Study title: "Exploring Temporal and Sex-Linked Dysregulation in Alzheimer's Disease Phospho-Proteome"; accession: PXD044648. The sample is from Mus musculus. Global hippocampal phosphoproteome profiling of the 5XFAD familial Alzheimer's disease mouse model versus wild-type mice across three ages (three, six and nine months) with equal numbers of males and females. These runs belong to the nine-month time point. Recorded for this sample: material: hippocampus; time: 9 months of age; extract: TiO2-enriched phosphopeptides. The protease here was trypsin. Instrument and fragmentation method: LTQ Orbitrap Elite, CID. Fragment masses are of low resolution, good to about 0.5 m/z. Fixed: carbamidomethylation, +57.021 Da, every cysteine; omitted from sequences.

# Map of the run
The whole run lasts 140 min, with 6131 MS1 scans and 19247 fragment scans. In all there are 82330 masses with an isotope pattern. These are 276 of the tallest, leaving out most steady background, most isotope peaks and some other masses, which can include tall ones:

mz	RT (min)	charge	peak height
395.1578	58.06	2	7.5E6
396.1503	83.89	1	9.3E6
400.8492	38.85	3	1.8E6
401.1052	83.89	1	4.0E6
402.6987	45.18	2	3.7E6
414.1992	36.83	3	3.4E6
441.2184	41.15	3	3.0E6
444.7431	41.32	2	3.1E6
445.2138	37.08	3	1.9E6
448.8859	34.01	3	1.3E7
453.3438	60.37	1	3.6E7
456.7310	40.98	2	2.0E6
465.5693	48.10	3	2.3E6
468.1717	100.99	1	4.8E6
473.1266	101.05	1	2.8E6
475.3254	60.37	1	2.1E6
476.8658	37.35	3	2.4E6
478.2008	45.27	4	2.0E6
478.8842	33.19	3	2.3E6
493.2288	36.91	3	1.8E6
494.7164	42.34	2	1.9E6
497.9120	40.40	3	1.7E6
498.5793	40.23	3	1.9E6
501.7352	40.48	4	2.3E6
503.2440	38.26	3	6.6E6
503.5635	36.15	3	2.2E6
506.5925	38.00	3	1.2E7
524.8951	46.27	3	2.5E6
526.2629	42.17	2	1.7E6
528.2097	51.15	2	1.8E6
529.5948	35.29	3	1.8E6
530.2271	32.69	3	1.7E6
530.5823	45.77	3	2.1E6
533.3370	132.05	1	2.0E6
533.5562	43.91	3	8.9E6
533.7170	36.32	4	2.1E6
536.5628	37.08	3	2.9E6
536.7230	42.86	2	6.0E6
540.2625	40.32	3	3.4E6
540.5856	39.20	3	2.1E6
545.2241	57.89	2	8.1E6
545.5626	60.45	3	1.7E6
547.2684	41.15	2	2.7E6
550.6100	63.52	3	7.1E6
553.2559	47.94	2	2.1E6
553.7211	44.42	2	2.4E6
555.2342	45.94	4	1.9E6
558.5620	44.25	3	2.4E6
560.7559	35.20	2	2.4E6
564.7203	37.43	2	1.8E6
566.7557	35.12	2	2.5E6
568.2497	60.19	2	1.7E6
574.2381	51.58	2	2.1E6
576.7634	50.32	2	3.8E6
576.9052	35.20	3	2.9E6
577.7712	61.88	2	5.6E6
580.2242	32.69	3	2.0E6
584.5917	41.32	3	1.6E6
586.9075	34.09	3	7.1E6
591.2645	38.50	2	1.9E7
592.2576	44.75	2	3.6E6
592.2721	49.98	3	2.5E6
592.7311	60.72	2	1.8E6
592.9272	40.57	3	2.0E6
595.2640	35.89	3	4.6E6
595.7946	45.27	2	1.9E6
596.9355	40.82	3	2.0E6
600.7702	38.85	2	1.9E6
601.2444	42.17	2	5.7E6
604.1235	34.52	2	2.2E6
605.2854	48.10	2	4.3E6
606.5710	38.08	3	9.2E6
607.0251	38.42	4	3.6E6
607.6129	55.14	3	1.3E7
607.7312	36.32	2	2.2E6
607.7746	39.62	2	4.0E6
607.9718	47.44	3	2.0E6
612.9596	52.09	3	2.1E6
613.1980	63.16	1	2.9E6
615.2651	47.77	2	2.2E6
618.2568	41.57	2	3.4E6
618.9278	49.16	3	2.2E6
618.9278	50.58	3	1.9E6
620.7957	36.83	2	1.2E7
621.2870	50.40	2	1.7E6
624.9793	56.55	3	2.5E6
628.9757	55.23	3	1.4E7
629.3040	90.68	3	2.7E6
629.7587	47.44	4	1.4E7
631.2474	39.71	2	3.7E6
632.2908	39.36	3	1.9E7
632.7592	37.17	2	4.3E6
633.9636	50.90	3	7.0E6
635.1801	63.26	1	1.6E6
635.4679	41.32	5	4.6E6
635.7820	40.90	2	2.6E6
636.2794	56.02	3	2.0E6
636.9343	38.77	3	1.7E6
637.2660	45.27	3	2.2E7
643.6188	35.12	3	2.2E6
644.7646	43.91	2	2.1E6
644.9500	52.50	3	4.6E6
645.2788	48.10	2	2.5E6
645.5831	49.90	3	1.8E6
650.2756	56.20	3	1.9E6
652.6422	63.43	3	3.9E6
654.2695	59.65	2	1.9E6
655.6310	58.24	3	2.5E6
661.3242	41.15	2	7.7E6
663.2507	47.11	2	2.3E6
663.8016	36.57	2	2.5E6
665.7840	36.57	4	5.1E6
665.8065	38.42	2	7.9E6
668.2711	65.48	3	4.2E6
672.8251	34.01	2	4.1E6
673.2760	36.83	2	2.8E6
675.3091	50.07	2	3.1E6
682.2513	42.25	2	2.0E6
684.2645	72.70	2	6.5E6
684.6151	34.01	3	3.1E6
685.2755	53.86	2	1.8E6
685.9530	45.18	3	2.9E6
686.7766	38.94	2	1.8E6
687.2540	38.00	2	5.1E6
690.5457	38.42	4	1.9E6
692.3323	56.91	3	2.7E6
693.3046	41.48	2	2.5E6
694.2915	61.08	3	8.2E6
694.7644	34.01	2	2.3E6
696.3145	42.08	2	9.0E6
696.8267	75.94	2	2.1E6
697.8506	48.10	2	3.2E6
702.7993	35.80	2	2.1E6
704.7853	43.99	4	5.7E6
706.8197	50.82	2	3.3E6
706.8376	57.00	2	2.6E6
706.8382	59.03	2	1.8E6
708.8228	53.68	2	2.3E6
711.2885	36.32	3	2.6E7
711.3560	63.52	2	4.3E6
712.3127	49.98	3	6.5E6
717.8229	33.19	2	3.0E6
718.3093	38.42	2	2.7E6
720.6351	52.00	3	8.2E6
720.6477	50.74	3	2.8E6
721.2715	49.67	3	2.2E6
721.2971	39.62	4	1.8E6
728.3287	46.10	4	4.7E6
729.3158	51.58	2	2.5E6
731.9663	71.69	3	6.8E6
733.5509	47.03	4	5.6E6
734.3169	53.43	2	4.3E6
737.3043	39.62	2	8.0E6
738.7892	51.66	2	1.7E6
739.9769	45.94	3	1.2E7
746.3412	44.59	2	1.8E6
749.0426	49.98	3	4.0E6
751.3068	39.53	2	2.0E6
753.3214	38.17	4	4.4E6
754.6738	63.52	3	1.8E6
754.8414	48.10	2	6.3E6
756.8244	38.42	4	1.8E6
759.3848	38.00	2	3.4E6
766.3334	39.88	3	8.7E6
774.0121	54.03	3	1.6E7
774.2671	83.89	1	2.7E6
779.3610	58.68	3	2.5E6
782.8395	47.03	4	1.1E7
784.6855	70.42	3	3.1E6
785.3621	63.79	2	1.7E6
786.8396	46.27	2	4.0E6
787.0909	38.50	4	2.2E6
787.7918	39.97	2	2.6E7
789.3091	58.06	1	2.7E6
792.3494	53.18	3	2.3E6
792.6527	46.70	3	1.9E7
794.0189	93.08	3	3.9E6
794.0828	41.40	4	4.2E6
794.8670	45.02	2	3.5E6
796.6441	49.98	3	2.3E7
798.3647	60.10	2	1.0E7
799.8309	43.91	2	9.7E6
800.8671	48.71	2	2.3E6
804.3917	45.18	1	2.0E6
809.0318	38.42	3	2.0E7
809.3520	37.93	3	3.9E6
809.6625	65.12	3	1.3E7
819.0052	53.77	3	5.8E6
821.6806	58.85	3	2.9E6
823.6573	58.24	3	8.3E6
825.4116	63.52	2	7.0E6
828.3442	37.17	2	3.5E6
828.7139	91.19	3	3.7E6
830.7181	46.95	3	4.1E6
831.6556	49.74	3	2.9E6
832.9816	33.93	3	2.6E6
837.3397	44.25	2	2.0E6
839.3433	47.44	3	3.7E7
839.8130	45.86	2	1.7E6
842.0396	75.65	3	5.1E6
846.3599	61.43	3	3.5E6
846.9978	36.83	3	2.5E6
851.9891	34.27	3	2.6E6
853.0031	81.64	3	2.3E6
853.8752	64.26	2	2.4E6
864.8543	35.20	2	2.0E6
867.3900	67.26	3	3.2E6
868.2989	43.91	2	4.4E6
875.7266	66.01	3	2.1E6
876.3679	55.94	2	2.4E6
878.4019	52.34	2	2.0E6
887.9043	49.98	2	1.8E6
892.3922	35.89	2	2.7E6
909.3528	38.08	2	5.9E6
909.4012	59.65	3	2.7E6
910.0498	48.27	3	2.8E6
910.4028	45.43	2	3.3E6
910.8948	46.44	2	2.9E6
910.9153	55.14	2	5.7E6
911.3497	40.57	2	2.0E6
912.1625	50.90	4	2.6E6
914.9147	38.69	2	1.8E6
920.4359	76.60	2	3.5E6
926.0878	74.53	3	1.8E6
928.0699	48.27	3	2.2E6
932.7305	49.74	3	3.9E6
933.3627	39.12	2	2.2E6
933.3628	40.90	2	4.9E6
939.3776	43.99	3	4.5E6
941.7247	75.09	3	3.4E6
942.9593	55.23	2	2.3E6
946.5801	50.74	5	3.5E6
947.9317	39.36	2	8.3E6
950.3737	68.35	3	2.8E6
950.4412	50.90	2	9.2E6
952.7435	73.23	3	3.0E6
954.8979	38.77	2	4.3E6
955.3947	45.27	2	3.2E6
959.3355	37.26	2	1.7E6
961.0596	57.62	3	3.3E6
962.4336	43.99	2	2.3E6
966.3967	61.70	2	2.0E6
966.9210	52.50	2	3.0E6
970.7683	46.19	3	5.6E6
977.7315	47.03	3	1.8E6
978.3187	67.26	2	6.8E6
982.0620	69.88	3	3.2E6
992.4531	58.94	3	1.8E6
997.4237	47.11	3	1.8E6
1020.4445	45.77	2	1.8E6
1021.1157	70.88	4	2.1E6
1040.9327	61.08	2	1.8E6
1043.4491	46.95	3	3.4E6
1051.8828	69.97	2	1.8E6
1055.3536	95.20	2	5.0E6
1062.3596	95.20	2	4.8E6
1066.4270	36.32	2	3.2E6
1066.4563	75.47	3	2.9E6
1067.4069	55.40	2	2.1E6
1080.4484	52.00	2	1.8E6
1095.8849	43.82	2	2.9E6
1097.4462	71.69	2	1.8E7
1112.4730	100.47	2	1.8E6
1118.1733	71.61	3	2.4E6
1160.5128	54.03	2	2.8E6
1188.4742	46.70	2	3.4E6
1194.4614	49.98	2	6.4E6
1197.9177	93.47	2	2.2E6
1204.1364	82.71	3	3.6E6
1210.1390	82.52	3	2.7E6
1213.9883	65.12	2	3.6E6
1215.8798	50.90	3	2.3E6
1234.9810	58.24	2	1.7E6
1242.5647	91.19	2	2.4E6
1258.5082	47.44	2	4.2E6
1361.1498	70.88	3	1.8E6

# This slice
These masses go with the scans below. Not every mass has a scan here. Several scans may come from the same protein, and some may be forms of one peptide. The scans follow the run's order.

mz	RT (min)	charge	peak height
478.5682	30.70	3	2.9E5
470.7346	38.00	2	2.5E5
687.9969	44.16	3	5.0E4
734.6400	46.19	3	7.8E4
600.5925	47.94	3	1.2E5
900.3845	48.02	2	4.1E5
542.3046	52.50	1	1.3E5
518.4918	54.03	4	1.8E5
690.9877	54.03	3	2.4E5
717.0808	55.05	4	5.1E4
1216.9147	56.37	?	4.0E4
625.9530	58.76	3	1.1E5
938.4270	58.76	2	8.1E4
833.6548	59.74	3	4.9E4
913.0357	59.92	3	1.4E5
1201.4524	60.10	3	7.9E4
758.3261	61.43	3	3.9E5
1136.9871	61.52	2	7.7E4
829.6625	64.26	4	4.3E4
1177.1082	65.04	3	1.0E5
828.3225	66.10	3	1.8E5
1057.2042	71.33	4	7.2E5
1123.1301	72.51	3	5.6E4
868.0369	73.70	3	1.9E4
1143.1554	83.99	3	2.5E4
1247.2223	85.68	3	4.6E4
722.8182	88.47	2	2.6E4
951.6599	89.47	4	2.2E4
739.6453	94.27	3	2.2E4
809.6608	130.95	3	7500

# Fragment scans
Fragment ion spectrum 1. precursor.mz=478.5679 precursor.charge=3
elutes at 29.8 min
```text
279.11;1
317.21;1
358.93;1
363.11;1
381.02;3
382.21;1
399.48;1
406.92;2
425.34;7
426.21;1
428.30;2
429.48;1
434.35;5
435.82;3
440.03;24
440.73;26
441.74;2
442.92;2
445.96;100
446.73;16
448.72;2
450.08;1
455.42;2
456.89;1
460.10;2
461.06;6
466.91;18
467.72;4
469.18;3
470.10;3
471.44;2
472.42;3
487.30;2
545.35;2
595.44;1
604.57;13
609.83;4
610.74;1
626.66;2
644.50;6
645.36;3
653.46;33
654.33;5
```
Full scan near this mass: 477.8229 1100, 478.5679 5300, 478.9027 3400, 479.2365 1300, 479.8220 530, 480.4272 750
Peak labels:
m/z 445.96: precursor-H3PO4^3
m/z 653.46: y11^2
m/z 604.57: y11-H3PO4^2
m/z 425.34: b8-H3PO4^2
m/z 609.83: y10^2
m/z 545.35: y9^2
Best match: KSEVQAHS[+79.9663]PSRK
P(correct): 0.90
Also possible: KSEVQAHSPS[+79.9663]RK, probability 0.10
Protein: Microtubule-associated protein 2 (Map2, P20357)

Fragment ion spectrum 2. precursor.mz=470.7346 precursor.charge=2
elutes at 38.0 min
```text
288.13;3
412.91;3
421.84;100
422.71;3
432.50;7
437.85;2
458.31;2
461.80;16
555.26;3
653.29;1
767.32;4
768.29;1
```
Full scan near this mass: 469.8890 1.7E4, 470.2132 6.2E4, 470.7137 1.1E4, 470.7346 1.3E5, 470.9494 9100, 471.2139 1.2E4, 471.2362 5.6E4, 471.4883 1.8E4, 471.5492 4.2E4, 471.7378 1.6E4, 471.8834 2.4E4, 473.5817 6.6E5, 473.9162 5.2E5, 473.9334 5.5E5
Peak labels:
m/z 421.84: precursor-H3PO4^2
m/z 461.80: precursor-H2O^2
m/z 767.32: y6-NH3
m/z 288.13: y2
m/z 555.26: b5-H3PO4
m/z 653.29: b5
m/z 768.29: y6-NH3 isotope
Best match: RTVS[+79.9663]EIR
P(correct): 0.35
Also possible: RT[+79.9663]VSEIR, probability 0.25
Protein: Phospholipid-transporting ATPase IA (Atp8a1, P70704), if the peptide is right

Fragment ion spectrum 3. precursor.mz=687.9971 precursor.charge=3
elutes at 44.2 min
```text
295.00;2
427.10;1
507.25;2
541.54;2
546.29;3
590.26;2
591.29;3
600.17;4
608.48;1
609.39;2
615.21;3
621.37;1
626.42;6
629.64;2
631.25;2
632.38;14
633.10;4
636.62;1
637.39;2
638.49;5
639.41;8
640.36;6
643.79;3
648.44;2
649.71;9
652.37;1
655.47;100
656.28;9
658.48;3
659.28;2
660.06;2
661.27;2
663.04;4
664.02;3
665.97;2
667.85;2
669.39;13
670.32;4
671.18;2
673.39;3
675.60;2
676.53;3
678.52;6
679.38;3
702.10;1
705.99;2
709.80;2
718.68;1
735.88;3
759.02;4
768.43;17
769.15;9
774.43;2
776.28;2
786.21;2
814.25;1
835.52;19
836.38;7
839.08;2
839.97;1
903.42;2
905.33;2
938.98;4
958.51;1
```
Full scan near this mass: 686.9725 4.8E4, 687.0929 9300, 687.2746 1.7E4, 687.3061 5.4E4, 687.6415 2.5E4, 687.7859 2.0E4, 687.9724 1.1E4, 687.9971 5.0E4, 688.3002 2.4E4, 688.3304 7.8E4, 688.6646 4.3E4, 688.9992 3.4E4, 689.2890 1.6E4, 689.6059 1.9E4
Peak labels:
m/z 655.47: precursor-H3PO4^3
m/z 835.52: y15^2
m/z 632.38: y17^3
m/z 639.41: b17^3
m/z 759.02: b13^2
m/z 546.29: y5
m/z 673.39: y12^2
m/z 643.79: b11^2
m/z 709.80: b13-H3PO4^2
Best match: S[+79.9663]PKPVKPVEDEDDTGLQK
P(correct): 0.99
Protein: Protocadherin 1 (Pcdh1, F7BJK1)

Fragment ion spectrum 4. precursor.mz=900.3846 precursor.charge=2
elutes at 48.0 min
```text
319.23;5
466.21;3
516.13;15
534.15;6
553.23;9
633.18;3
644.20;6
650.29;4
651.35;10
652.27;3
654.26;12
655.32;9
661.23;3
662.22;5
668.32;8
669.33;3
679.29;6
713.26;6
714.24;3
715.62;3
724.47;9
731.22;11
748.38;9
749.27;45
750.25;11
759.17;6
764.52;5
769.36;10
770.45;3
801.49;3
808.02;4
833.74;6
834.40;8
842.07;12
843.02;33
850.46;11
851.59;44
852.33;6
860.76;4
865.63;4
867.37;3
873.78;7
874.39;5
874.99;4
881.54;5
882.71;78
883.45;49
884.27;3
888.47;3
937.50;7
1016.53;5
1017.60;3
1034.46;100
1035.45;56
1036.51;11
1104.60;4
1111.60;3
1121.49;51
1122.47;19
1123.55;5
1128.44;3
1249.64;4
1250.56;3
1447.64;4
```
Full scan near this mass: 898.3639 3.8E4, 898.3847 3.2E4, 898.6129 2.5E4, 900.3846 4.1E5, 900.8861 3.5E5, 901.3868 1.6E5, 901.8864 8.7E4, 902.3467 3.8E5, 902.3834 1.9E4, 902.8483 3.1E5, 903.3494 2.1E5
Peak labels:
m/z 1034.46: y10
m/z 1035.45: y10 isotope
m/z 1121.49: y11
m/z 749.27: b7-NH3
m/z 851.59: precursor-H3PO4^2
m/z 1122.47: y11 isotope
m/z 654.26: y6
m/z 750.25: b7-NH3 isotope
m/z 769.36: y7
m/z 651.35: a6
m/z 553.23: y5
m/z 748.38: b7-H2O
m/z 724.47: y14^2
m/z 668.32: b7-H3PO4
m/z 937.50: y9
m/z 534.15: b5-NH3
m/z 679.29: b6
m/z 1016.53: y10-H2O
m/z 319.23: y3
m/z 662.22: b6-NH3
m/z 1447.64: y14
m/z 1249.64: y12
m/z 1017.60: y10-H2O isotope
m/z 466.21: y4
m/z 1128.44: b11-H2O
m/z 1250.56: y12 isotope
m/z 669.33: b7-H3PO4 isotope
m/z 661.23: b6-H2O
m/z 770.45: y7 isotope
Best match: QGS[+79.9663]PTQSPPADTSFGSR
P(correct): 0.98
Protein: Regulating synaptic membrane exocytosis protein 1 (Rims1, Q99NE5)

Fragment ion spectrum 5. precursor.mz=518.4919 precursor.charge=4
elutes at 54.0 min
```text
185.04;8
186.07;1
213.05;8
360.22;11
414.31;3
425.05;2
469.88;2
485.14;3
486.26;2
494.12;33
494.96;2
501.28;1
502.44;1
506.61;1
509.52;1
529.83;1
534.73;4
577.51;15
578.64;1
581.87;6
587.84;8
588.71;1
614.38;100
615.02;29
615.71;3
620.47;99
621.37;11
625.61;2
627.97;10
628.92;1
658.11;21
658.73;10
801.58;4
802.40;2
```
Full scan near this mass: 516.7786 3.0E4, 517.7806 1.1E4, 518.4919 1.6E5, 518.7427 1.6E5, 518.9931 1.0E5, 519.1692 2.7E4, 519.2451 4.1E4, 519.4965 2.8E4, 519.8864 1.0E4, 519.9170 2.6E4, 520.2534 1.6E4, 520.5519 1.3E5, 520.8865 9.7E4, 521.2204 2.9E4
Peak labels:
m/z 614.38: y14-H2O^3
m/z 620.47: y14^3 or y9^2
m/z 494.12: precursor-H3PO4^4
m/z 658.11: y15^3
m/z 577.51: y13^3
m/z 360.22: y5^2
m/z 627.97: b11-H3PO4^2
m/z 213.05: b2
m/z 587.84: y14-H3PO4^3
m/z 185.04: a2
m/z 801.58: y12^2
m/z 534.73: y12^3
m/z 485.14: y3
m/z 414.31: y9^3
Best match: VLEKPPS[+79.9663]PKES[+79.9663]PHFYR
P(correct): 0.98
Protein: Junctophilin-1 (Jph1, Q9ET80)

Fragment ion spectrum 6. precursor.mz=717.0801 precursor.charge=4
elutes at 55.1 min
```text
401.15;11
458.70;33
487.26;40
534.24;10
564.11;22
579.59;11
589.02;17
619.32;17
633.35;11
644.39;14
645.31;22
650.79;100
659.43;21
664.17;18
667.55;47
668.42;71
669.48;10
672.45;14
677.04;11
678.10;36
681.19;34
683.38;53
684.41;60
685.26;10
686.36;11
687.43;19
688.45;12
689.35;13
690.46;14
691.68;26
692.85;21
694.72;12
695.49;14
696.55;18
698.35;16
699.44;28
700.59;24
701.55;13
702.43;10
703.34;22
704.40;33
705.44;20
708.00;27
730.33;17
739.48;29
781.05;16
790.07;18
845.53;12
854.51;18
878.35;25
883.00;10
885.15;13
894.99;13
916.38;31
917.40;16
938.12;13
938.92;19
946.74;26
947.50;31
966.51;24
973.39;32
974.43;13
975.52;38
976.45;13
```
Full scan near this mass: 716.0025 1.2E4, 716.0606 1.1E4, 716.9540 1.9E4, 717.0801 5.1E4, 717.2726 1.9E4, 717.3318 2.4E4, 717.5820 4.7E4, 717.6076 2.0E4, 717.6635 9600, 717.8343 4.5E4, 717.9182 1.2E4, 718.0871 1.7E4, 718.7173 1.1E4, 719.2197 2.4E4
Peak labels:
m/z 487.26: y9^2
m/z 975.52: b18^2
m/z 458.70: y8^2
m/z 973.39: y9
m/z 916.38: y8
m/z 739.48: b13^2
m/z 854.51: b15^2
m/z 790.07: b14^2
m/z 917.40: y8 isotope
m/z 690.46: b13-H3PO4^2
m/z 974.43: y9 isotope
m/z 894.99: y17^2
m/z 694.72: y13^2
m/z 534.24: y4
m/z 883.00: b16^2
Best match: LTVENS[+79.9663]PKQETGITEGQGPVGEEEEK
P(correct): 0.75
Also possible: LT[+79.9663]VENSPKQETGITEGQGPVGEEEEK, probability 0.10; LTVENSPKQET[+79.9663]GITEGQGPVGEEEEK, probability 0.05
Protein: Density-regulated protein (Denr, Q9CQJ6)

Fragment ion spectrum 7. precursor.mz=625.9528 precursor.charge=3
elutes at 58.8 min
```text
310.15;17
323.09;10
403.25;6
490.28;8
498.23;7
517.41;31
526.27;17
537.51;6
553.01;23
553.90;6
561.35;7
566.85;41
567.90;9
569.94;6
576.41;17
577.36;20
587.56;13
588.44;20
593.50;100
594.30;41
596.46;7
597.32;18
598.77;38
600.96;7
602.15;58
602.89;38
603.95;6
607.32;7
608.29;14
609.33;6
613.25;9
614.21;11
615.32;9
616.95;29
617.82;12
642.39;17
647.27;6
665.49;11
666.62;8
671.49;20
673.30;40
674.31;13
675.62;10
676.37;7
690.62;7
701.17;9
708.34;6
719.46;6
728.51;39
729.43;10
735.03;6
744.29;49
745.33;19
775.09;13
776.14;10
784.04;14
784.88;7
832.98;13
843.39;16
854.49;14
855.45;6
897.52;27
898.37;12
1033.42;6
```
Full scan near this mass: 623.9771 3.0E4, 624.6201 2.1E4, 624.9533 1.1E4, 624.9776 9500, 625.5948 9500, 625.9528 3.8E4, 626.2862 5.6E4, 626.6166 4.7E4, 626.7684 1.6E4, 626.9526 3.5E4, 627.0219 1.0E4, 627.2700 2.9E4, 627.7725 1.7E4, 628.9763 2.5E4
Peak labels:
m/z 593.50: precursor-H3PO4^3
m/z 602.15: b11^2
m/z 744.29: y6
m/z 566.85: b10^2
m/z 673.30: y5
m/z 728.51: y12^2
m/z 517.41: b9^2
m/z 745.33: y6 isotope
m/z 310.15: y2
m/z 526.27: y4
m/z 843.39: y7
m/z 854.49: y14^2
m/z 784.04: b14^2
m/z 674.31: y5 isotope
m/z 323.09: b4-H3PO4
m/z 735.03: b14-H3PO4^2
m/z 1033.42: b9
m/z 647.27: b6
Best match: APAT[+79.9663]PEKEEVAFSEYK
P(correct): 0.99
Protein: Microtubule-associated protein 2 (Map2, P20357)

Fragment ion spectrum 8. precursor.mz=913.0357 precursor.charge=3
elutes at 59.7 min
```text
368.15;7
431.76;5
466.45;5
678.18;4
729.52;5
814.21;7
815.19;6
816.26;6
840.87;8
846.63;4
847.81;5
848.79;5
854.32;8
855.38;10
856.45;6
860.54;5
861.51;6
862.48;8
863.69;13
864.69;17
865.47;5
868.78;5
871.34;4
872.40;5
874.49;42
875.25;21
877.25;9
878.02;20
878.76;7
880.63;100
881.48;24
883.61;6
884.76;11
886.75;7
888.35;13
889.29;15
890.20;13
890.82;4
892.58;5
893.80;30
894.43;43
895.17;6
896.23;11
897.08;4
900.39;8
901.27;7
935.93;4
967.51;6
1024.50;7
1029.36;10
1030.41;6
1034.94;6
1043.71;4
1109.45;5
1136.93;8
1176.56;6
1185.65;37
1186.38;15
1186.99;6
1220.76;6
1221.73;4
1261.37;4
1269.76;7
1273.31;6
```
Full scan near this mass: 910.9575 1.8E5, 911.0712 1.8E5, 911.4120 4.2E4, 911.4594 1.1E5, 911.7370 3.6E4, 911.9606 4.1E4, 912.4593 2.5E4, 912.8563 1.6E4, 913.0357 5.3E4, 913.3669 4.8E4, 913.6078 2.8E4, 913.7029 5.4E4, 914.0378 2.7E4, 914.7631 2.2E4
Peak labels:
m/z 880.63: precursor-H3PO4^3
m/z 1185.65: y20^2
m/z 889.29: b16-H3PO4^2
m/z 1029.36: y9
m/z 900.39: b9-H2O
m/z 862.48: y8
m/z 1269.76: y22^2
m/z 368.15: b4
m/z 861.51: y15-H3PO4^2
m/z 967.51: y16^2
m/z 466.45: y9-H3PO4^2
Best match: AQPAPPELNS[+79.9663]ESEDYS[+79.9663]PSSSETVR
P(correct): 0.60
Also possible: AQPAPPELNSES[+79.9663]EDYS[+79.9663]PSSSETVR, probability 0.25
Protein: Serine/threonine-protein kinase DCLK1 (Dclk1, Q9JLM8)

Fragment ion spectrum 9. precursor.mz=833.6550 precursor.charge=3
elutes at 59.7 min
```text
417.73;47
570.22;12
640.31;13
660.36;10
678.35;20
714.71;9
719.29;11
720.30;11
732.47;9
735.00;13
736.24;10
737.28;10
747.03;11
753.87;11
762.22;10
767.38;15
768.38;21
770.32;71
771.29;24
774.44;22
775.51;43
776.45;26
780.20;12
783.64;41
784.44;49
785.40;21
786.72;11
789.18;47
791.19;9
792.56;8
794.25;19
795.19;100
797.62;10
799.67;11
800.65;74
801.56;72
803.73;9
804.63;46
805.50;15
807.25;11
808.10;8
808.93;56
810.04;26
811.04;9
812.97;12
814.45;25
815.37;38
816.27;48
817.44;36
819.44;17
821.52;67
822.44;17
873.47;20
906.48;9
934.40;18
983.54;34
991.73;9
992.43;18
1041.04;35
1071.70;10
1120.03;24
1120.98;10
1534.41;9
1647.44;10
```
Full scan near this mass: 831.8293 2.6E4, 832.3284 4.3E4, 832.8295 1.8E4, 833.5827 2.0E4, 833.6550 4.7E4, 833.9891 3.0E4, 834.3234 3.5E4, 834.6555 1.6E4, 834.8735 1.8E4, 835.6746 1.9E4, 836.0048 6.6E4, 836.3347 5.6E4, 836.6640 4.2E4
Peak labels:
m/z 800.65: precursor-H3PO4^3
m/z 784.44: b14-H3PO4^2
m/z 417.73: y7^2
m/z 1041.04: y17^2
m/z 983.54: y16^2
m/z 1120.03: y19^2
m/z 873.47: y14^2
m/z 934.40: y16-H3PO4^2
m/z 719.29: y6-H2O
m/z 747.03: y19^3
m/z 732.47: y12^2
m/z 906.48: b16-H3PO4^2
Best match: EMGTDGYS[+79.9663]DSEHYLPM[+15.9949]EGQTR
P(correct): 0.75
Also possible: EMGTDGYSDS[+79.9663]EHYLPM[+15.9949]EGQTR, probability 0.10
Protein: Voltage-dependent P/Q-type calcium channel subunit alpha-1A (Cacna1a, P97445)

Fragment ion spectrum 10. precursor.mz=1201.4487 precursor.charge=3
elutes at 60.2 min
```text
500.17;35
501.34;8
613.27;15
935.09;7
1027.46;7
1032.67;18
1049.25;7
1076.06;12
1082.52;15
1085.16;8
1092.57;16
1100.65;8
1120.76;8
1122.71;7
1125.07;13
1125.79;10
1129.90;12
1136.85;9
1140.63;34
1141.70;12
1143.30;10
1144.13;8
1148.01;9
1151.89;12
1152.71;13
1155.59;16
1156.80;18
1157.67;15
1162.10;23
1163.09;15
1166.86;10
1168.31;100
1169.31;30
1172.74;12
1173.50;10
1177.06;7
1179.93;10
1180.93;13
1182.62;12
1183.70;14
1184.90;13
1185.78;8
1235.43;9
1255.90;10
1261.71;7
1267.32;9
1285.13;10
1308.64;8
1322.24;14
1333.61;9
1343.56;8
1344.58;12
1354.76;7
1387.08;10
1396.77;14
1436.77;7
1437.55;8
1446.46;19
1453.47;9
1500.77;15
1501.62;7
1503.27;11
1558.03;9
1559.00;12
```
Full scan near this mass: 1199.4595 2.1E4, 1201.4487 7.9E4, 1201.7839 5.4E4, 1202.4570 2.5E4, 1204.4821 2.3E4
Peak labels:
m/z 1168.31: precursor-H3PO4^3
m/z 500.17: y4
m/z 1140.63: y19^2
m/z 1500.77: y25^2
m/z 613.27: y5
m/z 1322.24: b11 or b22-H2O^2
m/z 1125.07: b19-H3PO4^2 or y28^3
m/z 1558.03: y26^2
m/z 1343.56: y23-H3PO4^2
m/z 501.34: y4 isotope
m/z 935.09: y16^2
Best match: EVEEDSEDEEMS[+79.9663]EDEDDSS[+79.9663]GEEEVVIPQKK as its M+1 isotope
P(correct): 0.35
Also possible: EVEEDSEDEEMS[+79.9663]EDEDDS[+79.9663]SGEEEVVIPQKK as its M+1 isotope, probability 0.30; EVEEDSEDEEMSEDEDDS[+79.9663]S[+79.9663]GEEEVVIPQKK as its M+1 isotope, probability 0.15
Protein: Nucleolin (Ncl, P09405), if the peptide is right

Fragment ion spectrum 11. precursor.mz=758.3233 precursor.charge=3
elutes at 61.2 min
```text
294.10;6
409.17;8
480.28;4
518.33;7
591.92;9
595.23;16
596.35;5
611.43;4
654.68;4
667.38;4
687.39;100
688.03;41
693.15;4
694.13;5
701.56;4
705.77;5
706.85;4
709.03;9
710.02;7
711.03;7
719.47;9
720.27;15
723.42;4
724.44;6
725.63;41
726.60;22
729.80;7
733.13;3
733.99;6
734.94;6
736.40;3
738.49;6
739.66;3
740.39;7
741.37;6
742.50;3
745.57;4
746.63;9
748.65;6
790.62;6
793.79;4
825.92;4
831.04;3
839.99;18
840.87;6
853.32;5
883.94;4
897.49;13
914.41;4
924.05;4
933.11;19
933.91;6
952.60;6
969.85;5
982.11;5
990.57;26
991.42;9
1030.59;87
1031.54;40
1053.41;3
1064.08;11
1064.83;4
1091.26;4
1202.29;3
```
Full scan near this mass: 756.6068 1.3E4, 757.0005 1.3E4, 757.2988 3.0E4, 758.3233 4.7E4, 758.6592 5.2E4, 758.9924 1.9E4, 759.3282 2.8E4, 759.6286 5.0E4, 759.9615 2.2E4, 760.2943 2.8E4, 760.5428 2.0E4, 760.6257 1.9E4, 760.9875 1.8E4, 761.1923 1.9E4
Peak labels:
m/z 725.63: precursor-H3PO4^3
m/z 990.57: b17^2
m/z 933.11: b16^2
m/z 839.99: y14^2 or b14^2
m/z 595.23: y5 or b5
m/z 897.49: b15^2
m/z 1064.08: b18^2
m/z 591.92: b10^2
m/z 409.17: y3
m/z 294.10: y2
m/z 853.32: b7
m/z 667.38: y11^2
m/z 1091.26: y9
m/z 883.94: b16-H3PO4^2
m/z 480.28: y4
m/z 1053.41: b9
Best match: RNVPQEESLEDS[+79.9663]DVDADFK
P(correct): 0.95
Protein: Importin subunit alpha-4 (Kpna3, O35344)

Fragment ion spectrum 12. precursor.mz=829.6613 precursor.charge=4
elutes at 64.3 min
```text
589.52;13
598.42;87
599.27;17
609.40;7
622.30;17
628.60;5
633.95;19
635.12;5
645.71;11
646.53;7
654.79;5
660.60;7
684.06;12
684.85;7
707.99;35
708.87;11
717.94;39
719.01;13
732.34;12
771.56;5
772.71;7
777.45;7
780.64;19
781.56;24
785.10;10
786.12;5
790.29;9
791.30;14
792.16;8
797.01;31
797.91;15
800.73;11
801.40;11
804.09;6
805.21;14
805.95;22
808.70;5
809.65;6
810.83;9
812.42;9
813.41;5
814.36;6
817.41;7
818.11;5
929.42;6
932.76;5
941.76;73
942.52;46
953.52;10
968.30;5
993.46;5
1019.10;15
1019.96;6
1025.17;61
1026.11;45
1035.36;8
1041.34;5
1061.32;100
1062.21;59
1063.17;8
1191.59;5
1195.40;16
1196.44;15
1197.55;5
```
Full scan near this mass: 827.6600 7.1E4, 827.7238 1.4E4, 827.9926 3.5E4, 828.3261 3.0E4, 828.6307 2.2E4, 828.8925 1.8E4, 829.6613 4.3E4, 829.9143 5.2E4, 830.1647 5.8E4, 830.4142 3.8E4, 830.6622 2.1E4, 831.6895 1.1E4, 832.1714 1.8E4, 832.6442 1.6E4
Peak labels:
m/z 1061.32: b21^2
m/z 598.42: y11^2
m/z 941.76: b18^2
m/z 717.94: y14^2
m/z 707.99: b21^3
m/z 781.56: y23^3
m/z 633.95: y12^2
m/z 1195.40: y11
m/z 1196.44: y11 isotope
m/z 805.21: precursor-H3PO4^4
m/z 609.40: b6
m/z 817.41: y17-H3PO4^2
m/z 993.46: y9-H2O
Best match: ADPVLLNNHSNLKPAPTVPAAPSS[+79.9663]PDATSEPK
P(correct): 0.45
Also possible: ADPVLLNNHSNLKPAPTVPAAPSSPDATS[+79.9663]EPK, probability 0.25; ADPVLLNNHSNLKPAPTVPAAPS[+79.9663]SPDATSEPK, probability 0.10; ADPVLLNNHSNLKPAPTVPAAPSSPDAT[+79.9663]SEPK, probability 0.10
Protein: Cell cycle exit and neuronal differentiation protein 1 (Cend1, Q9JKC6)

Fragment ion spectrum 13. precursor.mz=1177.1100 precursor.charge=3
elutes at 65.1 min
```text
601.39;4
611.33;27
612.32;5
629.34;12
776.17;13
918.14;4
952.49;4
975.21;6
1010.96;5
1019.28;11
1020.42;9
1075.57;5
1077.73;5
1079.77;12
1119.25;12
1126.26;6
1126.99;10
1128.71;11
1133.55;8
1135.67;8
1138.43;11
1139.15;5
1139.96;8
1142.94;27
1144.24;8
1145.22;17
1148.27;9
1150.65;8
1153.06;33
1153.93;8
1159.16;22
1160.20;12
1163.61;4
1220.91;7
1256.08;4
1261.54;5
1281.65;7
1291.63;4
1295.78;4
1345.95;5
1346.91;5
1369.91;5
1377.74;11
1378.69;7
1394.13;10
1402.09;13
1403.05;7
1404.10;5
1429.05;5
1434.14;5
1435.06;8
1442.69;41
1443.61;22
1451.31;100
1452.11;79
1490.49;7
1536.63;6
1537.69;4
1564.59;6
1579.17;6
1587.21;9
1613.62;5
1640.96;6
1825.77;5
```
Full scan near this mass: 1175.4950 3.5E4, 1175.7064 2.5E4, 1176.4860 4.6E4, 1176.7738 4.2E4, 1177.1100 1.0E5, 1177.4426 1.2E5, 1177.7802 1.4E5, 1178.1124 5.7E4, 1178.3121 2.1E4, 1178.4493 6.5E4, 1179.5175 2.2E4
Peak labels:
m/z 1451.31: y24^2
m/z 1142.94: b23-H3PO4^2
m/z 611.33: b8-H2O
m/z 776.17: y6
m/z 1402.09: y24-H3PO4^2
m/z 629.34: b8
m/z 1019.28: y8
m/z 1377.74: b26^2
m/z 1148.27: y9
m/z 1135.67: b12
m/z 1490.49: y12
m/z 612.32: b8-H2O isotope
m/z 1261.54: y10
m/z 1345.95: y22^2
m/z 1256.08: b24^2
Best match: GASAATGIPLES[+79.9663]DEDSNDNDNDLENENCMHTN
P(correct): 0.65
Also possible: GASAATGIPLESDEDS[+79.9663]NDNDNDLENENCMHTN, probability 0.20
Protein: Ubiquitin carboxyl-terminal hydrolase 15 (Usp15, Q8R5H1)

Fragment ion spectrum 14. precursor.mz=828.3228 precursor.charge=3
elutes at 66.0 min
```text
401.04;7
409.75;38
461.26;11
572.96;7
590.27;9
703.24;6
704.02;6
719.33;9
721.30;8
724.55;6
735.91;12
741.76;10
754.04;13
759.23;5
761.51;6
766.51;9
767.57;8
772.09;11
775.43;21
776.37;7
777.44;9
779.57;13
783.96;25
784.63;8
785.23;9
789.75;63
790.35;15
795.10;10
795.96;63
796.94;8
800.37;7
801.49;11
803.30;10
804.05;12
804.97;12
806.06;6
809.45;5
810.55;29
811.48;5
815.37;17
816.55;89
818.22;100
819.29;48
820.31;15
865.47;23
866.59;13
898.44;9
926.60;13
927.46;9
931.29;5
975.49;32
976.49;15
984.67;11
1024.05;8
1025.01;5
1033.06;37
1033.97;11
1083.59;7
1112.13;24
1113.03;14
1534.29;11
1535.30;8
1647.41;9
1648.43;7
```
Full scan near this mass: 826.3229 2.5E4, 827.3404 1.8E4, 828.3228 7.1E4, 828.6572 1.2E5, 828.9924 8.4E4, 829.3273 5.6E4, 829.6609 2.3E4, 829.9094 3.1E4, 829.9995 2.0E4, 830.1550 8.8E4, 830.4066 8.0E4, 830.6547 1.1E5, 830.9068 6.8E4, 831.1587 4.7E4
Peak labels:
m/z 818.22: y7
m/z 816.55: y14-H3PO4^2
m/z 795.96: precursor-H3PO4^3
m/z 819.29: y7 isotope
m/z 409.75: y7^2
m/z 1033.06: y17^2
m/z 975.49: y16^2
m/z 1112.13: y19^2
m/z 865.47: y14^2
m/z 754.04: b7
m/z 926.60: y16-H3PO4^2
m/z 461.26: y4
m/z 741.76: y19^3
m/z 590.27: y5
m/z 1024.05: y17-H2O^2
m/z 721.30: y6
m/z 784.63: b14-H3PO4^2
m/z 800.37: y7-H2O
m/z 1083.59: y18^2
m/z 724.55: y12^2
m/z 703.24: y6-H2O
m/z 931.29: y8
Best match: EMGTDGYS[+79.9663]DSEHYLPMEGQTR
P(correct): 0.90
Also possible: EMGTDGYSDS[+79.9663]EHYLPMEGQTR, probability 0.05
Protein: Voltage-dependent P/Q-type calcium channel subunit alpha-1A (Cacna1a, P97445)

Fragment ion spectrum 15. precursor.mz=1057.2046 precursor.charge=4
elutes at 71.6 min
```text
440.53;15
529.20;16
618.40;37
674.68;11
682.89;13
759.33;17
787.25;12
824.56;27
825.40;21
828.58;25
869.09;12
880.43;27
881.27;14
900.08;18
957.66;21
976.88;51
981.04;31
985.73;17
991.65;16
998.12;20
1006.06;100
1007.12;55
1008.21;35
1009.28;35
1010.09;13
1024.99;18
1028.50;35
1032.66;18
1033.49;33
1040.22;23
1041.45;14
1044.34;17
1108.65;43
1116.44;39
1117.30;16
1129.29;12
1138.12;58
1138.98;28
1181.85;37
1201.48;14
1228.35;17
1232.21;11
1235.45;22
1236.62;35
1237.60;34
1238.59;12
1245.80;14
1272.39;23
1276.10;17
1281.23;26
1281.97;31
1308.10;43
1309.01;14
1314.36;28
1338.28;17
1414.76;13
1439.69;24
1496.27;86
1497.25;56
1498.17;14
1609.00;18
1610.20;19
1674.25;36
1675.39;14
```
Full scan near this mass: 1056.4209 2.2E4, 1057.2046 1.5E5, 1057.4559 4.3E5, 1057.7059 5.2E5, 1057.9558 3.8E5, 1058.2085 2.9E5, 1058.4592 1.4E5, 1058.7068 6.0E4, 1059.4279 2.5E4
Peak labels:
m/z 1006.06: y17^2
m/z 1496.27: b28^2
m/z 1138.12: y19^2 or y9
m/z 976.88: b19^2
m/z 1108.65: b21^2
m/z 618.40: y10^2
m/z 1181.85: y20^2
m/z 880.43: y7
m/z 1281.23: y22^2
m/z 1439.69: b27^2
m/z 1235.45: y10
m/z 957.66: y16^2
m/z 900.08: y15^2
m/z 1032.66: precursor-H3PO4^4
m/z 1609.00: b30^2
m/z 529.20: y4
m/z 440.53: y7^2
m/z 1245.80: y21^2
m/z 881.27: y7 isotope
m/z 1201.48: b12
m/z 682.89: b13^2
m/z 674.68: y11^2
m/z 1232.21: y22-H3PO4^2
Best match: ASQPS[+79.9663]PPAQEAGYSTLAQSYTPDHPSELPEEPSS[+79.9663]PQER
P(correct): 0.50
Also possible: ASQPS[+79.9663]PPAQEAGYSTLAQSYTPDHPSELPEEPS[+79.9663]SPQER, probability 0.10; AS[+79.9663]QPSPPAQEAGYSTLAQSYTPDHPSELPEEPSS[+79.9663]PQER, probability 0.10; ASQPSPPAQEAGY[+79.9663]STLAQSYTPDHPSELPEEPSS[+79.9663]PQER, probability 0.05
Protein: Microtubule-associated protein 2 (Map2, P20357), if the peptide is right

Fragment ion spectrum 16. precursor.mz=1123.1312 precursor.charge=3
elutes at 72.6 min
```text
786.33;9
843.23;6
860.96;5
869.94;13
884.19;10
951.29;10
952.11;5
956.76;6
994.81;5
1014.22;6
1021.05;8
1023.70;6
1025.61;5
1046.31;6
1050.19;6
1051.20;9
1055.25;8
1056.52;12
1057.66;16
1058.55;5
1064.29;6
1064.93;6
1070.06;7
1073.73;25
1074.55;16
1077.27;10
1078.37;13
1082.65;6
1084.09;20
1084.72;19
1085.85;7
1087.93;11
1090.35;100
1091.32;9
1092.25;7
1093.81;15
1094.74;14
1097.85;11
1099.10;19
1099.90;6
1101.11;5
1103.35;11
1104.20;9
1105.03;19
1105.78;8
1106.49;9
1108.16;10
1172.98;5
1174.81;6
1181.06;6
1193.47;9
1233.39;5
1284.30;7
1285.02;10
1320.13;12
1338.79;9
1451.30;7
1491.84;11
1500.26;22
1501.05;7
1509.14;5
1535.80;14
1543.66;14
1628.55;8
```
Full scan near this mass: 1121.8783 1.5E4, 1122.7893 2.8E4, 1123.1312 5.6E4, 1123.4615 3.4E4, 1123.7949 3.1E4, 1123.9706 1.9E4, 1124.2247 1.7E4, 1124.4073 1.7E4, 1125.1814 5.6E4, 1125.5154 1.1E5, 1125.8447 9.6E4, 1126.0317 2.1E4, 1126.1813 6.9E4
Peak labels:
m/z 1090.35: precursor-H3PO4^3
m/z 1073.73: y18^2
m/z 1500.26: y26^2 or b27-H2O^2
m/z 1543.66: b28-H2O^2
m/z 1535.80: y27^2
m/z 869.94: y15^2
m/z 1320.13: b24^2
m/z 884.19: y7
m/z 951.29: y16^2
m/z 1077.27: b20^2
m/z 1338.79: y23^2
m/z 1193.47: a12 or b23-H3PO4^2
m/z 1628.55: b15
m/z 1509.14: b27^2
Best match: AQPAPPELNSESEDYS[+79.9663]PSSSETVRS[+79.9663]PNSPF as its M+1 isotope
P(correct): 0.30
Also possible: AQPAPPELNSESEDYS[+79.9663]PSSSETVRSPNS[+79.9663]PF as its M+1 isotope, probability 0.20
Protein: Serine/threonine-protein kinase DCLK1 (Dclk1, Q9JLM8), if the peptide is right

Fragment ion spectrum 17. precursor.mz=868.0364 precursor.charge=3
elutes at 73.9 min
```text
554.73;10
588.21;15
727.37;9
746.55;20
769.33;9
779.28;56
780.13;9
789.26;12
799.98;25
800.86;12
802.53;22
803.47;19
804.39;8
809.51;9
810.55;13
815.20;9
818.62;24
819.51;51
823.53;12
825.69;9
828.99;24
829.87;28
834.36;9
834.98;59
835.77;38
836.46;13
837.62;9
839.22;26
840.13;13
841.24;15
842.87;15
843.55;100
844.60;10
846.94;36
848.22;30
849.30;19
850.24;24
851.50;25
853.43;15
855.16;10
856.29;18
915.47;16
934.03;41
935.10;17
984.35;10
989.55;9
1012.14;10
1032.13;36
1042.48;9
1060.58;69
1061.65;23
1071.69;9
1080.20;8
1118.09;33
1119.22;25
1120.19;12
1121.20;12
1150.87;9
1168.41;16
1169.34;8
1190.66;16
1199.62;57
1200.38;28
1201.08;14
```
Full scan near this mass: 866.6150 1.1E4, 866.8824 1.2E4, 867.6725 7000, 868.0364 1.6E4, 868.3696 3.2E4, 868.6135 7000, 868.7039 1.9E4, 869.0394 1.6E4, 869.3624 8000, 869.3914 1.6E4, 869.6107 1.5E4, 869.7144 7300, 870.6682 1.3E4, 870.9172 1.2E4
Peak labels:
m/z 1060.58: y20^2
m/z 1199.62: y22^2
m/z 934.03: y17^2
m/z 1032.13: y19^2
m/z 1118.09: y21^2
m/z 746.55: y14^2
m/z 588.21: y6
m/z 1071.69: b21-H3PO4^2
m/z 769.33: y7
Best match: GM[+15.9949]YDGPVFDLTTT[+79.9663]PKGGT[+79.9663]PAGSTR
P(correct): 0.55
Also possible: GM[+15.9949]YDGPVFDLT[+79.9663]TTPKGGT[+79.9663]PAGSTR, probability 0.15; GM[+15.9949]YDGPVFDLTT[+79.9663]TPKGGT[+79.9663]PAGSTR, probability 0.10
Protein: Dihydropyrimidinase-related protein 3 (Dpysl3, Q62188), if the peptide is right

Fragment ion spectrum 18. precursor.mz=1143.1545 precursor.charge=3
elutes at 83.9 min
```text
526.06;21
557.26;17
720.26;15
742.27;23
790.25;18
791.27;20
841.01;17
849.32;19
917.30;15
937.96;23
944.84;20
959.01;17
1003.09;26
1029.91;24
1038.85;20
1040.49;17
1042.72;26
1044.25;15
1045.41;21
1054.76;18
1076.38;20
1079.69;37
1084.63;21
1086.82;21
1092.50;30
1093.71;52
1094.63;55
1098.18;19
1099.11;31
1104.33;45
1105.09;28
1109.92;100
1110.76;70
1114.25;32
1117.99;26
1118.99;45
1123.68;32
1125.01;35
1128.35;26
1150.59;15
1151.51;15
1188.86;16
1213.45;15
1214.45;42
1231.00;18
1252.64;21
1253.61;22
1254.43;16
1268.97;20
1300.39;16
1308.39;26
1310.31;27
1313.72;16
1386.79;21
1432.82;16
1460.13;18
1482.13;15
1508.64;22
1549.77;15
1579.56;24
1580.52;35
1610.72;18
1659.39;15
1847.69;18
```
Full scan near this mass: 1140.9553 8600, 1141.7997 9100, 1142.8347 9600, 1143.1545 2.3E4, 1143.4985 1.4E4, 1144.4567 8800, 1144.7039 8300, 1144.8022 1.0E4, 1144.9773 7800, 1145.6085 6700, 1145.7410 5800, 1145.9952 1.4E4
Peak labels:
m/z 1094.63: b29^3
m/z 1118.99: y20-H3PO4^2
m/z 1308.39: b13
m/z 1076.38: b10-NH3
m/z 849.32: b8 or b17^2
m/z 1150.59: b11
Best match: MPSGTSQCEDGSAGGFQHLDMHS[+79.9663]EKRQLEK
P(correct): 0.40
Also possible: LYQSAGGMPGGMPGGFPGGGAPPSGGASS[+79.9663]GPTIEEVD as its M+1 isotope, probability 0.10; LYQSAGGMPGGMPGGFPGGGAPPSGGAS[+79.9663]SGPTIEEVD as its M+1 isotope, probability 0.05

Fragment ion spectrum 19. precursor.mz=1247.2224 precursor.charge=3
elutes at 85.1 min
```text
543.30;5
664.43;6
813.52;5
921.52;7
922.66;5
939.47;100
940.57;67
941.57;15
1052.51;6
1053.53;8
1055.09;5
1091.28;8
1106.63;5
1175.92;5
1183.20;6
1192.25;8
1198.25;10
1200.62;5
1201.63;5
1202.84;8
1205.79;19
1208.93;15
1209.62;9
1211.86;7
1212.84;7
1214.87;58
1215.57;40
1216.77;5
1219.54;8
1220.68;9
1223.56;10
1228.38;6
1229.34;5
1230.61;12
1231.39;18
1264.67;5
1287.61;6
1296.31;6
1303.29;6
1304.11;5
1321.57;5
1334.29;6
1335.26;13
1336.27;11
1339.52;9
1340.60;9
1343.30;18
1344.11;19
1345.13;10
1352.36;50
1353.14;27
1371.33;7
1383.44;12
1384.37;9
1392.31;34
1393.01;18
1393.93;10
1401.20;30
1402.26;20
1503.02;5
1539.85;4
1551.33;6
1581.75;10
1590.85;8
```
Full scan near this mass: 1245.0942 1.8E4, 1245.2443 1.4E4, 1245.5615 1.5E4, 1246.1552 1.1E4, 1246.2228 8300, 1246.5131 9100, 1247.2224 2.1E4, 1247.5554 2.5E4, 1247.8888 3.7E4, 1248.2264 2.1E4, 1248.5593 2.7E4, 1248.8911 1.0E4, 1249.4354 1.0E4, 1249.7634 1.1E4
Peak labels:
m/z 939.47: y9
m/z 940.57: y9 isotope
m/z 1214.87: precursor-H3PO4^3
m/z 1352.36: b26-H3PO4^2
m/z 1215.57: y11
m/z 1392.31: b26-H2O^2
m/z 1401.20: b26^2
m/z 1205.79: b23^2
m/z 1219.54: b12
m/z 921.52: y9-H2O
m/z 1052.51: y10
m/z 1228.38: y34^3
m/z 1055.09: b20^2
m/z 543.30: y5
m/z 1106.63: b11
m/z 1216.77: y11 isotope
m/z 1539.85: b29-H2O^2
Best match: GHDLSPLASDILTNTS[+79.9663]GSM[+15.9949]DEGDDYLPPTTPAVEK
P(correct): 0.25
Also possible: GHDLSPLASDILTNTSGS[+79.9663]M[+15.9949]DEGDDYLPPTTPAVEK, probability 0.20; GHDLS[+79.9663]PLASDILTNTSGSM[+15.9949]DEGDDYLPPTTPAVEK, probability 0.15; GHDLSPLASDILT[+79.9663]NTSGSM[+15.9949]DEGDDYLPPTTPAVEK, probability 0.10
Protein: Microtubule-associated protein 2 (Map2, P20357), if the peptide is right

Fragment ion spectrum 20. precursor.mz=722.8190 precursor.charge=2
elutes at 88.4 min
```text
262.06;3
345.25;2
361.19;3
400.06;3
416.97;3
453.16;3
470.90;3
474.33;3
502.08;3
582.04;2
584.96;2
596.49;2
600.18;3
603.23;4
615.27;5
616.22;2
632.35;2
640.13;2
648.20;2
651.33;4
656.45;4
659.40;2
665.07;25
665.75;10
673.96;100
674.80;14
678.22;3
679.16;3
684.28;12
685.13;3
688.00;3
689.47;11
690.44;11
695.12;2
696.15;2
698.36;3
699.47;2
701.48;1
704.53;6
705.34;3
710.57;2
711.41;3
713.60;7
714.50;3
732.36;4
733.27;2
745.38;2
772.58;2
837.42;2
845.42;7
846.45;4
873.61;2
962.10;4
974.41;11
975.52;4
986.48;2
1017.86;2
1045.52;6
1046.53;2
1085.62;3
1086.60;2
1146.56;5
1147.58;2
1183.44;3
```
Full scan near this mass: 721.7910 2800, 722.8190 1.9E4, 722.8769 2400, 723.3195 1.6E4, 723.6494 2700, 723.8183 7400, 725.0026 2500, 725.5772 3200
Peak labels:
m/z 673.96: precursor-H3PO4^2
m/z 974.41: y8
m/z 845.42: y7
m/z 1045.52: y9
m/z 615.27: b6-H3PO4
m/z 1146.56: y10
m/z 975.52: y8 isotope
m/z 846.45: y7 isotope
m/z 603.23: y5
m/z 732.36: y6
m/z 474.33: y4
m/z 600.18: b5
m/z 502.08: b5-H3PO4
m/z 453.16: b4-H2O
m/z 262.06: y2
m/z 400.06: b3
m/z 1085.62: b10-H3PO4
m/z 1183.44: b10
m/z 361.19: y3
m/z 1046.53: y9 isotope
m/z 733.27: y6 isotope
m/z 986.48: b9-H3PO4
m/z 616.22: b6-H3PO4 isotope
m/z 1086.60: b10-H3PO4 isotope
m/z 1147.58: y10 isotope
Best match: S[+79.9663]MTAELEELVDK
P(correct): 0.95
Protein: Isoform 2 of SH3 and multiple ankyrin repeat domains protein 2 (Shank2, Q80Z38-2) (or a close relative)

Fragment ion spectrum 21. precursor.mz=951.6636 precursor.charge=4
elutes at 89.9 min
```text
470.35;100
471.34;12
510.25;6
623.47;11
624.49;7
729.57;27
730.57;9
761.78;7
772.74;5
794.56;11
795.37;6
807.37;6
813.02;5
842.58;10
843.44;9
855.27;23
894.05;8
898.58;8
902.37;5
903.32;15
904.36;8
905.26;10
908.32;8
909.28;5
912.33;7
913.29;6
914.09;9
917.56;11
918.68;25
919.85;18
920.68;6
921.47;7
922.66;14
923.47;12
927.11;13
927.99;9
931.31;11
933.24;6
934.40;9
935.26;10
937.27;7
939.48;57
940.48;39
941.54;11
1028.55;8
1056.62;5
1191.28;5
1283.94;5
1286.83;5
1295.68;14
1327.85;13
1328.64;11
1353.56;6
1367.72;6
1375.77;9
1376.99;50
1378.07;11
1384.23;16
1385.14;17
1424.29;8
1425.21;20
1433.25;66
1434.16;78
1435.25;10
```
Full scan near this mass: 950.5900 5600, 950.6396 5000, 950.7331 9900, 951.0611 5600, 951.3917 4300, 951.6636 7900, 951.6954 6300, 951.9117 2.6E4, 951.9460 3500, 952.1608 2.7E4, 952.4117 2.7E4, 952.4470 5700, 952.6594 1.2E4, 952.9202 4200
Peak labels: none made
Best match: none found

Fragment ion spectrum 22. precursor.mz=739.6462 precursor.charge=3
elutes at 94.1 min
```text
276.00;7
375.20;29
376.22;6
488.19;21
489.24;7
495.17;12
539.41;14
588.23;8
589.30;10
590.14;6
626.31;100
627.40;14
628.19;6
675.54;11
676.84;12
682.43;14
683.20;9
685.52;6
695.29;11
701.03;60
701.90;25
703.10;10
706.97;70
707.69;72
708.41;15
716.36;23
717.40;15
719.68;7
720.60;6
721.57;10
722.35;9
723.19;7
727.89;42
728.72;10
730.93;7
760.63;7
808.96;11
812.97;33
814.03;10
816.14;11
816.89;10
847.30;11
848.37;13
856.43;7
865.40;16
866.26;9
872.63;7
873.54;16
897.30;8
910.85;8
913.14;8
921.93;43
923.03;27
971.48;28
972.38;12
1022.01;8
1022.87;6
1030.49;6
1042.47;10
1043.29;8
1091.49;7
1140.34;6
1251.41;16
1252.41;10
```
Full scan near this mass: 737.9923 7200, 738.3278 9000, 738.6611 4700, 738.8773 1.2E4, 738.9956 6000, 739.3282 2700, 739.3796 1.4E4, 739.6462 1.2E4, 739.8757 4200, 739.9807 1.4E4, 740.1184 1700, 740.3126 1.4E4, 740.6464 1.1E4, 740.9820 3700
Peak labels:
m/z 706.97: precursor-H3PO4^3
m/z 921.93: b16^2
m/z 812.97: y14^2
m/z 375.20: y3
m/z 971.48: b17^2
m/z 716.36: y6
m/z 488.19: y4
m/z 865.40: b15^2
m/z 539.41: y9^2
m/z 495.17: b5-H3PO4
m/z 676.84: b12-H2O^2
m/z 816.14: b15-H3PO4^2
m/z 808.96: b14^2
m/z 847.30: y7 or y15-H3PO4^2
m/z 1022.01: b18^2
m/z 489.24: y4 isotope
m/z 276.00: y2
m/z 1140.34: b10
m/z 376.22: y3 isotope
Best match: [-17.0265]-QSLNS[+79.9663]PS[+79.9663]PGETEMDLLVTR
P(correct): 0.70
Also possible: [-17.0265]-QS[+79.9663]LNSPS[+79.9663]PGETEMDLLVTR, probability 0.25
Protein: RIKEN cDNA D430041D05 gene (D430041D05Rik, A0A2R8VKG2)

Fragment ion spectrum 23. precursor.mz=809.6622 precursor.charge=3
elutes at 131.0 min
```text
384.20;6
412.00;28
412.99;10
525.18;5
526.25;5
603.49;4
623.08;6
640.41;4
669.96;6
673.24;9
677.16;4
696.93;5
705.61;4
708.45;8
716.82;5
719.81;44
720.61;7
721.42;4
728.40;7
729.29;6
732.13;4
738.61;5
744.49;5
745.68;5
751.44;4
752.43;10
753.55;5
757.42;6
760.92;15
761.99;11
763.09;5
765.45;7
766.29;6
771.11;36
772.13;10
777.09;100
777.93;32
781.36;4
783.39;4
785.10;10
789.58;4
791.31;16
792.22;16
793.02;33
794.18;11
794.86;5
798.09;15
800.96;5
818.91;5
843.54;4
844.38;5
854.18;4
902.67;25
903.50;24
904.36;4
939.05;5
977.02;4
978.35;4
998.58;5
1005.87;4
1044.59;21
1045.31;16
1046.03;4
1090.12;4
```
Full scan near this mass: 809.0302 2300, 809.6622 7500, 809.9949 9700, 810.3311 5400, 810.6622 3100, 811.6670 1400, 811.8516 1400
Against scan 7, the neutral mass is about 551.13 Da heavier. Recurring here: that scan's y5 and y7. Moved by the same mass, divided by the ion's charge: scan 7's b9^2 to 793.02 (b14^2 here).
Peak labels:
m/z 777.09: precursor-H3PO4^3
m/z 793.02: b14^2
m/z 902.67: b17-H3PO4^2 or y15^2
m/z 1044.59: y18^2
m/z 791.31: b8
m/z 752.43: y19^3
m/z 673.24: y5
m/z 623.08: b6
m/z 525.18: b6-H3PO4
m/z 818.91: y13^2
m/z 843.54: y7
Best match: DGS[+79.9663]PDAPAT[+79.9663]PEKEEVAFSEYK
P(correct): 0.90
Protein: Microtubule-associated protein 2 (Map2, P20357)

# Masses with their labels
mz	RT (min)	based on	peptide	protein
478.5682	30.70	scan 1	KSEVQAHS[+79.9663]PSRK (site uncertain)	Map2
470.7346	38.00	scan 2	RTVS[+79.9663]EIR (only a guess)	Atp8a1, if the peptide is right
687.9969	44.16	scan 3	S[+79.9663]PKPVKPVEDEDDTGLQK	Pcdh1
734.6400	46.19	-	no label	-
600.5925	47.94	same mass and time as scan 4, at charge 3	QGS[+79.9663]PTQSPPADTSFGSR	Rims1
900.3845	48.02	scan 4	QGS[+79.9663]PTQSPPADTSFGSR	Rims1
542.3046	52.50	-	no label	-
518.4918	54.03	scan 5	VLEKPPS[+79.9663]PKES[+79.9663]PHFYR	Jph1
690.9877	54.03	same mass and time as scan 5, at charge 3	VLEKPPS[+79.9663]PKES[+79.9663]PHFYR	Jph1
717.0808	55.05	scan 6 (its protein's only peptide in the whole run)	LTVENS[+79.9663]PKQETGITEGQGPVGEEEEK (site uncertain)	Denr (rests on one peptide)
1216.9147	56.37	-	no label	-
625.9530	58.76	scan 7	APAT[+79.9663]PEKEEVAFSEYK	Map2
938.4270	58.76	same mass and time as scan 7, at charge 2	APAT[+79.9663]PEKEEVAFSEYK	Map2
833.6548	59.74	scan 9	EMGTDGYS[+79.9663]DSEHYLPM[+15.9949]EGQTR (site uncertain)	Cacna1a
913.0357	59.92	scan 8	AQPAPPELNS[+79.9663]ESEDYS[+79.9663]PSSSETVR (site uncertain)	Dclk1
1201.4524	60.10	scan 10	EVEEDSEDEEMS[+79.9663]EDEDDSS[+79.9663]GEEEVVIPQKK as its M+1 isotope (only a guess)	Ncl, if the peptide is right
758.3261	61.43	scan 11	RNVPQEESLEDS[+79.9663]DVDADFK	Kpna3
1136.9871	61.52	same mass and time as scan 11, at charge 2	RNVPQEESLEDS[+79.9663]DVDADFK	Kpna3
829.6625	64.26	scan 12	ADPVLLNNHSNLKPAPTVPAAPSS[+79.9663]PDATSEPK (site uncertain)	Cend1
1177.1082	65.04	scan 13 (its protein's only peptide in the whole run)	GASAATGIPLES[+79.9663]DEDSNDNDNDLENENCMHTN (site uncertain)	Usp15 (rests on one peptide)
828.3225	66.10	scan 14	EMGTDGYS[+79.9663]DSEHYLPMEGQTR (site uncertain)	Cacna1a
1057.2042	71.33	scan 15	ASQPS[+79.9663]PPAQEAGYSTLAQSYTPDHPSELPEEPSS[+79.9663]PQER (uncertain)	Map2, if the peptide is right
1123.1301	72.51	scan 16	AQPAPPELNSESEDYS[+79.9663]PSSSETVRS[+79.9663]PNSPF as its M+1 isotope (only a guess)	Dclk1, if the peptide is right
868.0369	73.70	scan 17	GM[+15.9949]YDGPVFDLTTT[+79.9663]PKGGT[+79.9663]PAGSTR (uncertain)	Dpysl3, if the peptide is right
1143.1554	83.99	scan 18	MPSGTSQCEDGSAGGFQHLDMHS[+79.9663]EKRQLEK (only a guess)	-
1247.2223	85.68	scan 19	GHDLSPLASDILTNTS[+79.9663]GSM[+15.9949]DEGDDYLPPTTPAVEK (only a guess)	Map2, if the peptide is right
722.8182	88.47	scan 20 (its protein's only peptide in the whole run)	S[+79.9663]MTAELEELVDK	Shank2 (or a close relative) (rests on one peptide)
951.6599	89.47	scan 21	no label	-
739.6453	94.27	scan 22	[-17.0265]-QSLNS[+79.9663]PS[+79.9663]PGETEMDLLVTR (site uncertain)	RIKEN cDNA D430041D05 gene (A0A2R8VKG2)
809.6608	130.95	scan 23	DGS[+79.9663]PDAPAT[+79.9663]PEKEEVAFSEYK	Map2

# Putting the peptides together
- Scans 1, 7 and 23: 3 peptides of Microtubule-associated protein 2 (Map2, P20357). These scans cover residues 1350-1370 and 1478-1489 of its 1828 residues. Scans 15 and 19 may belong here too.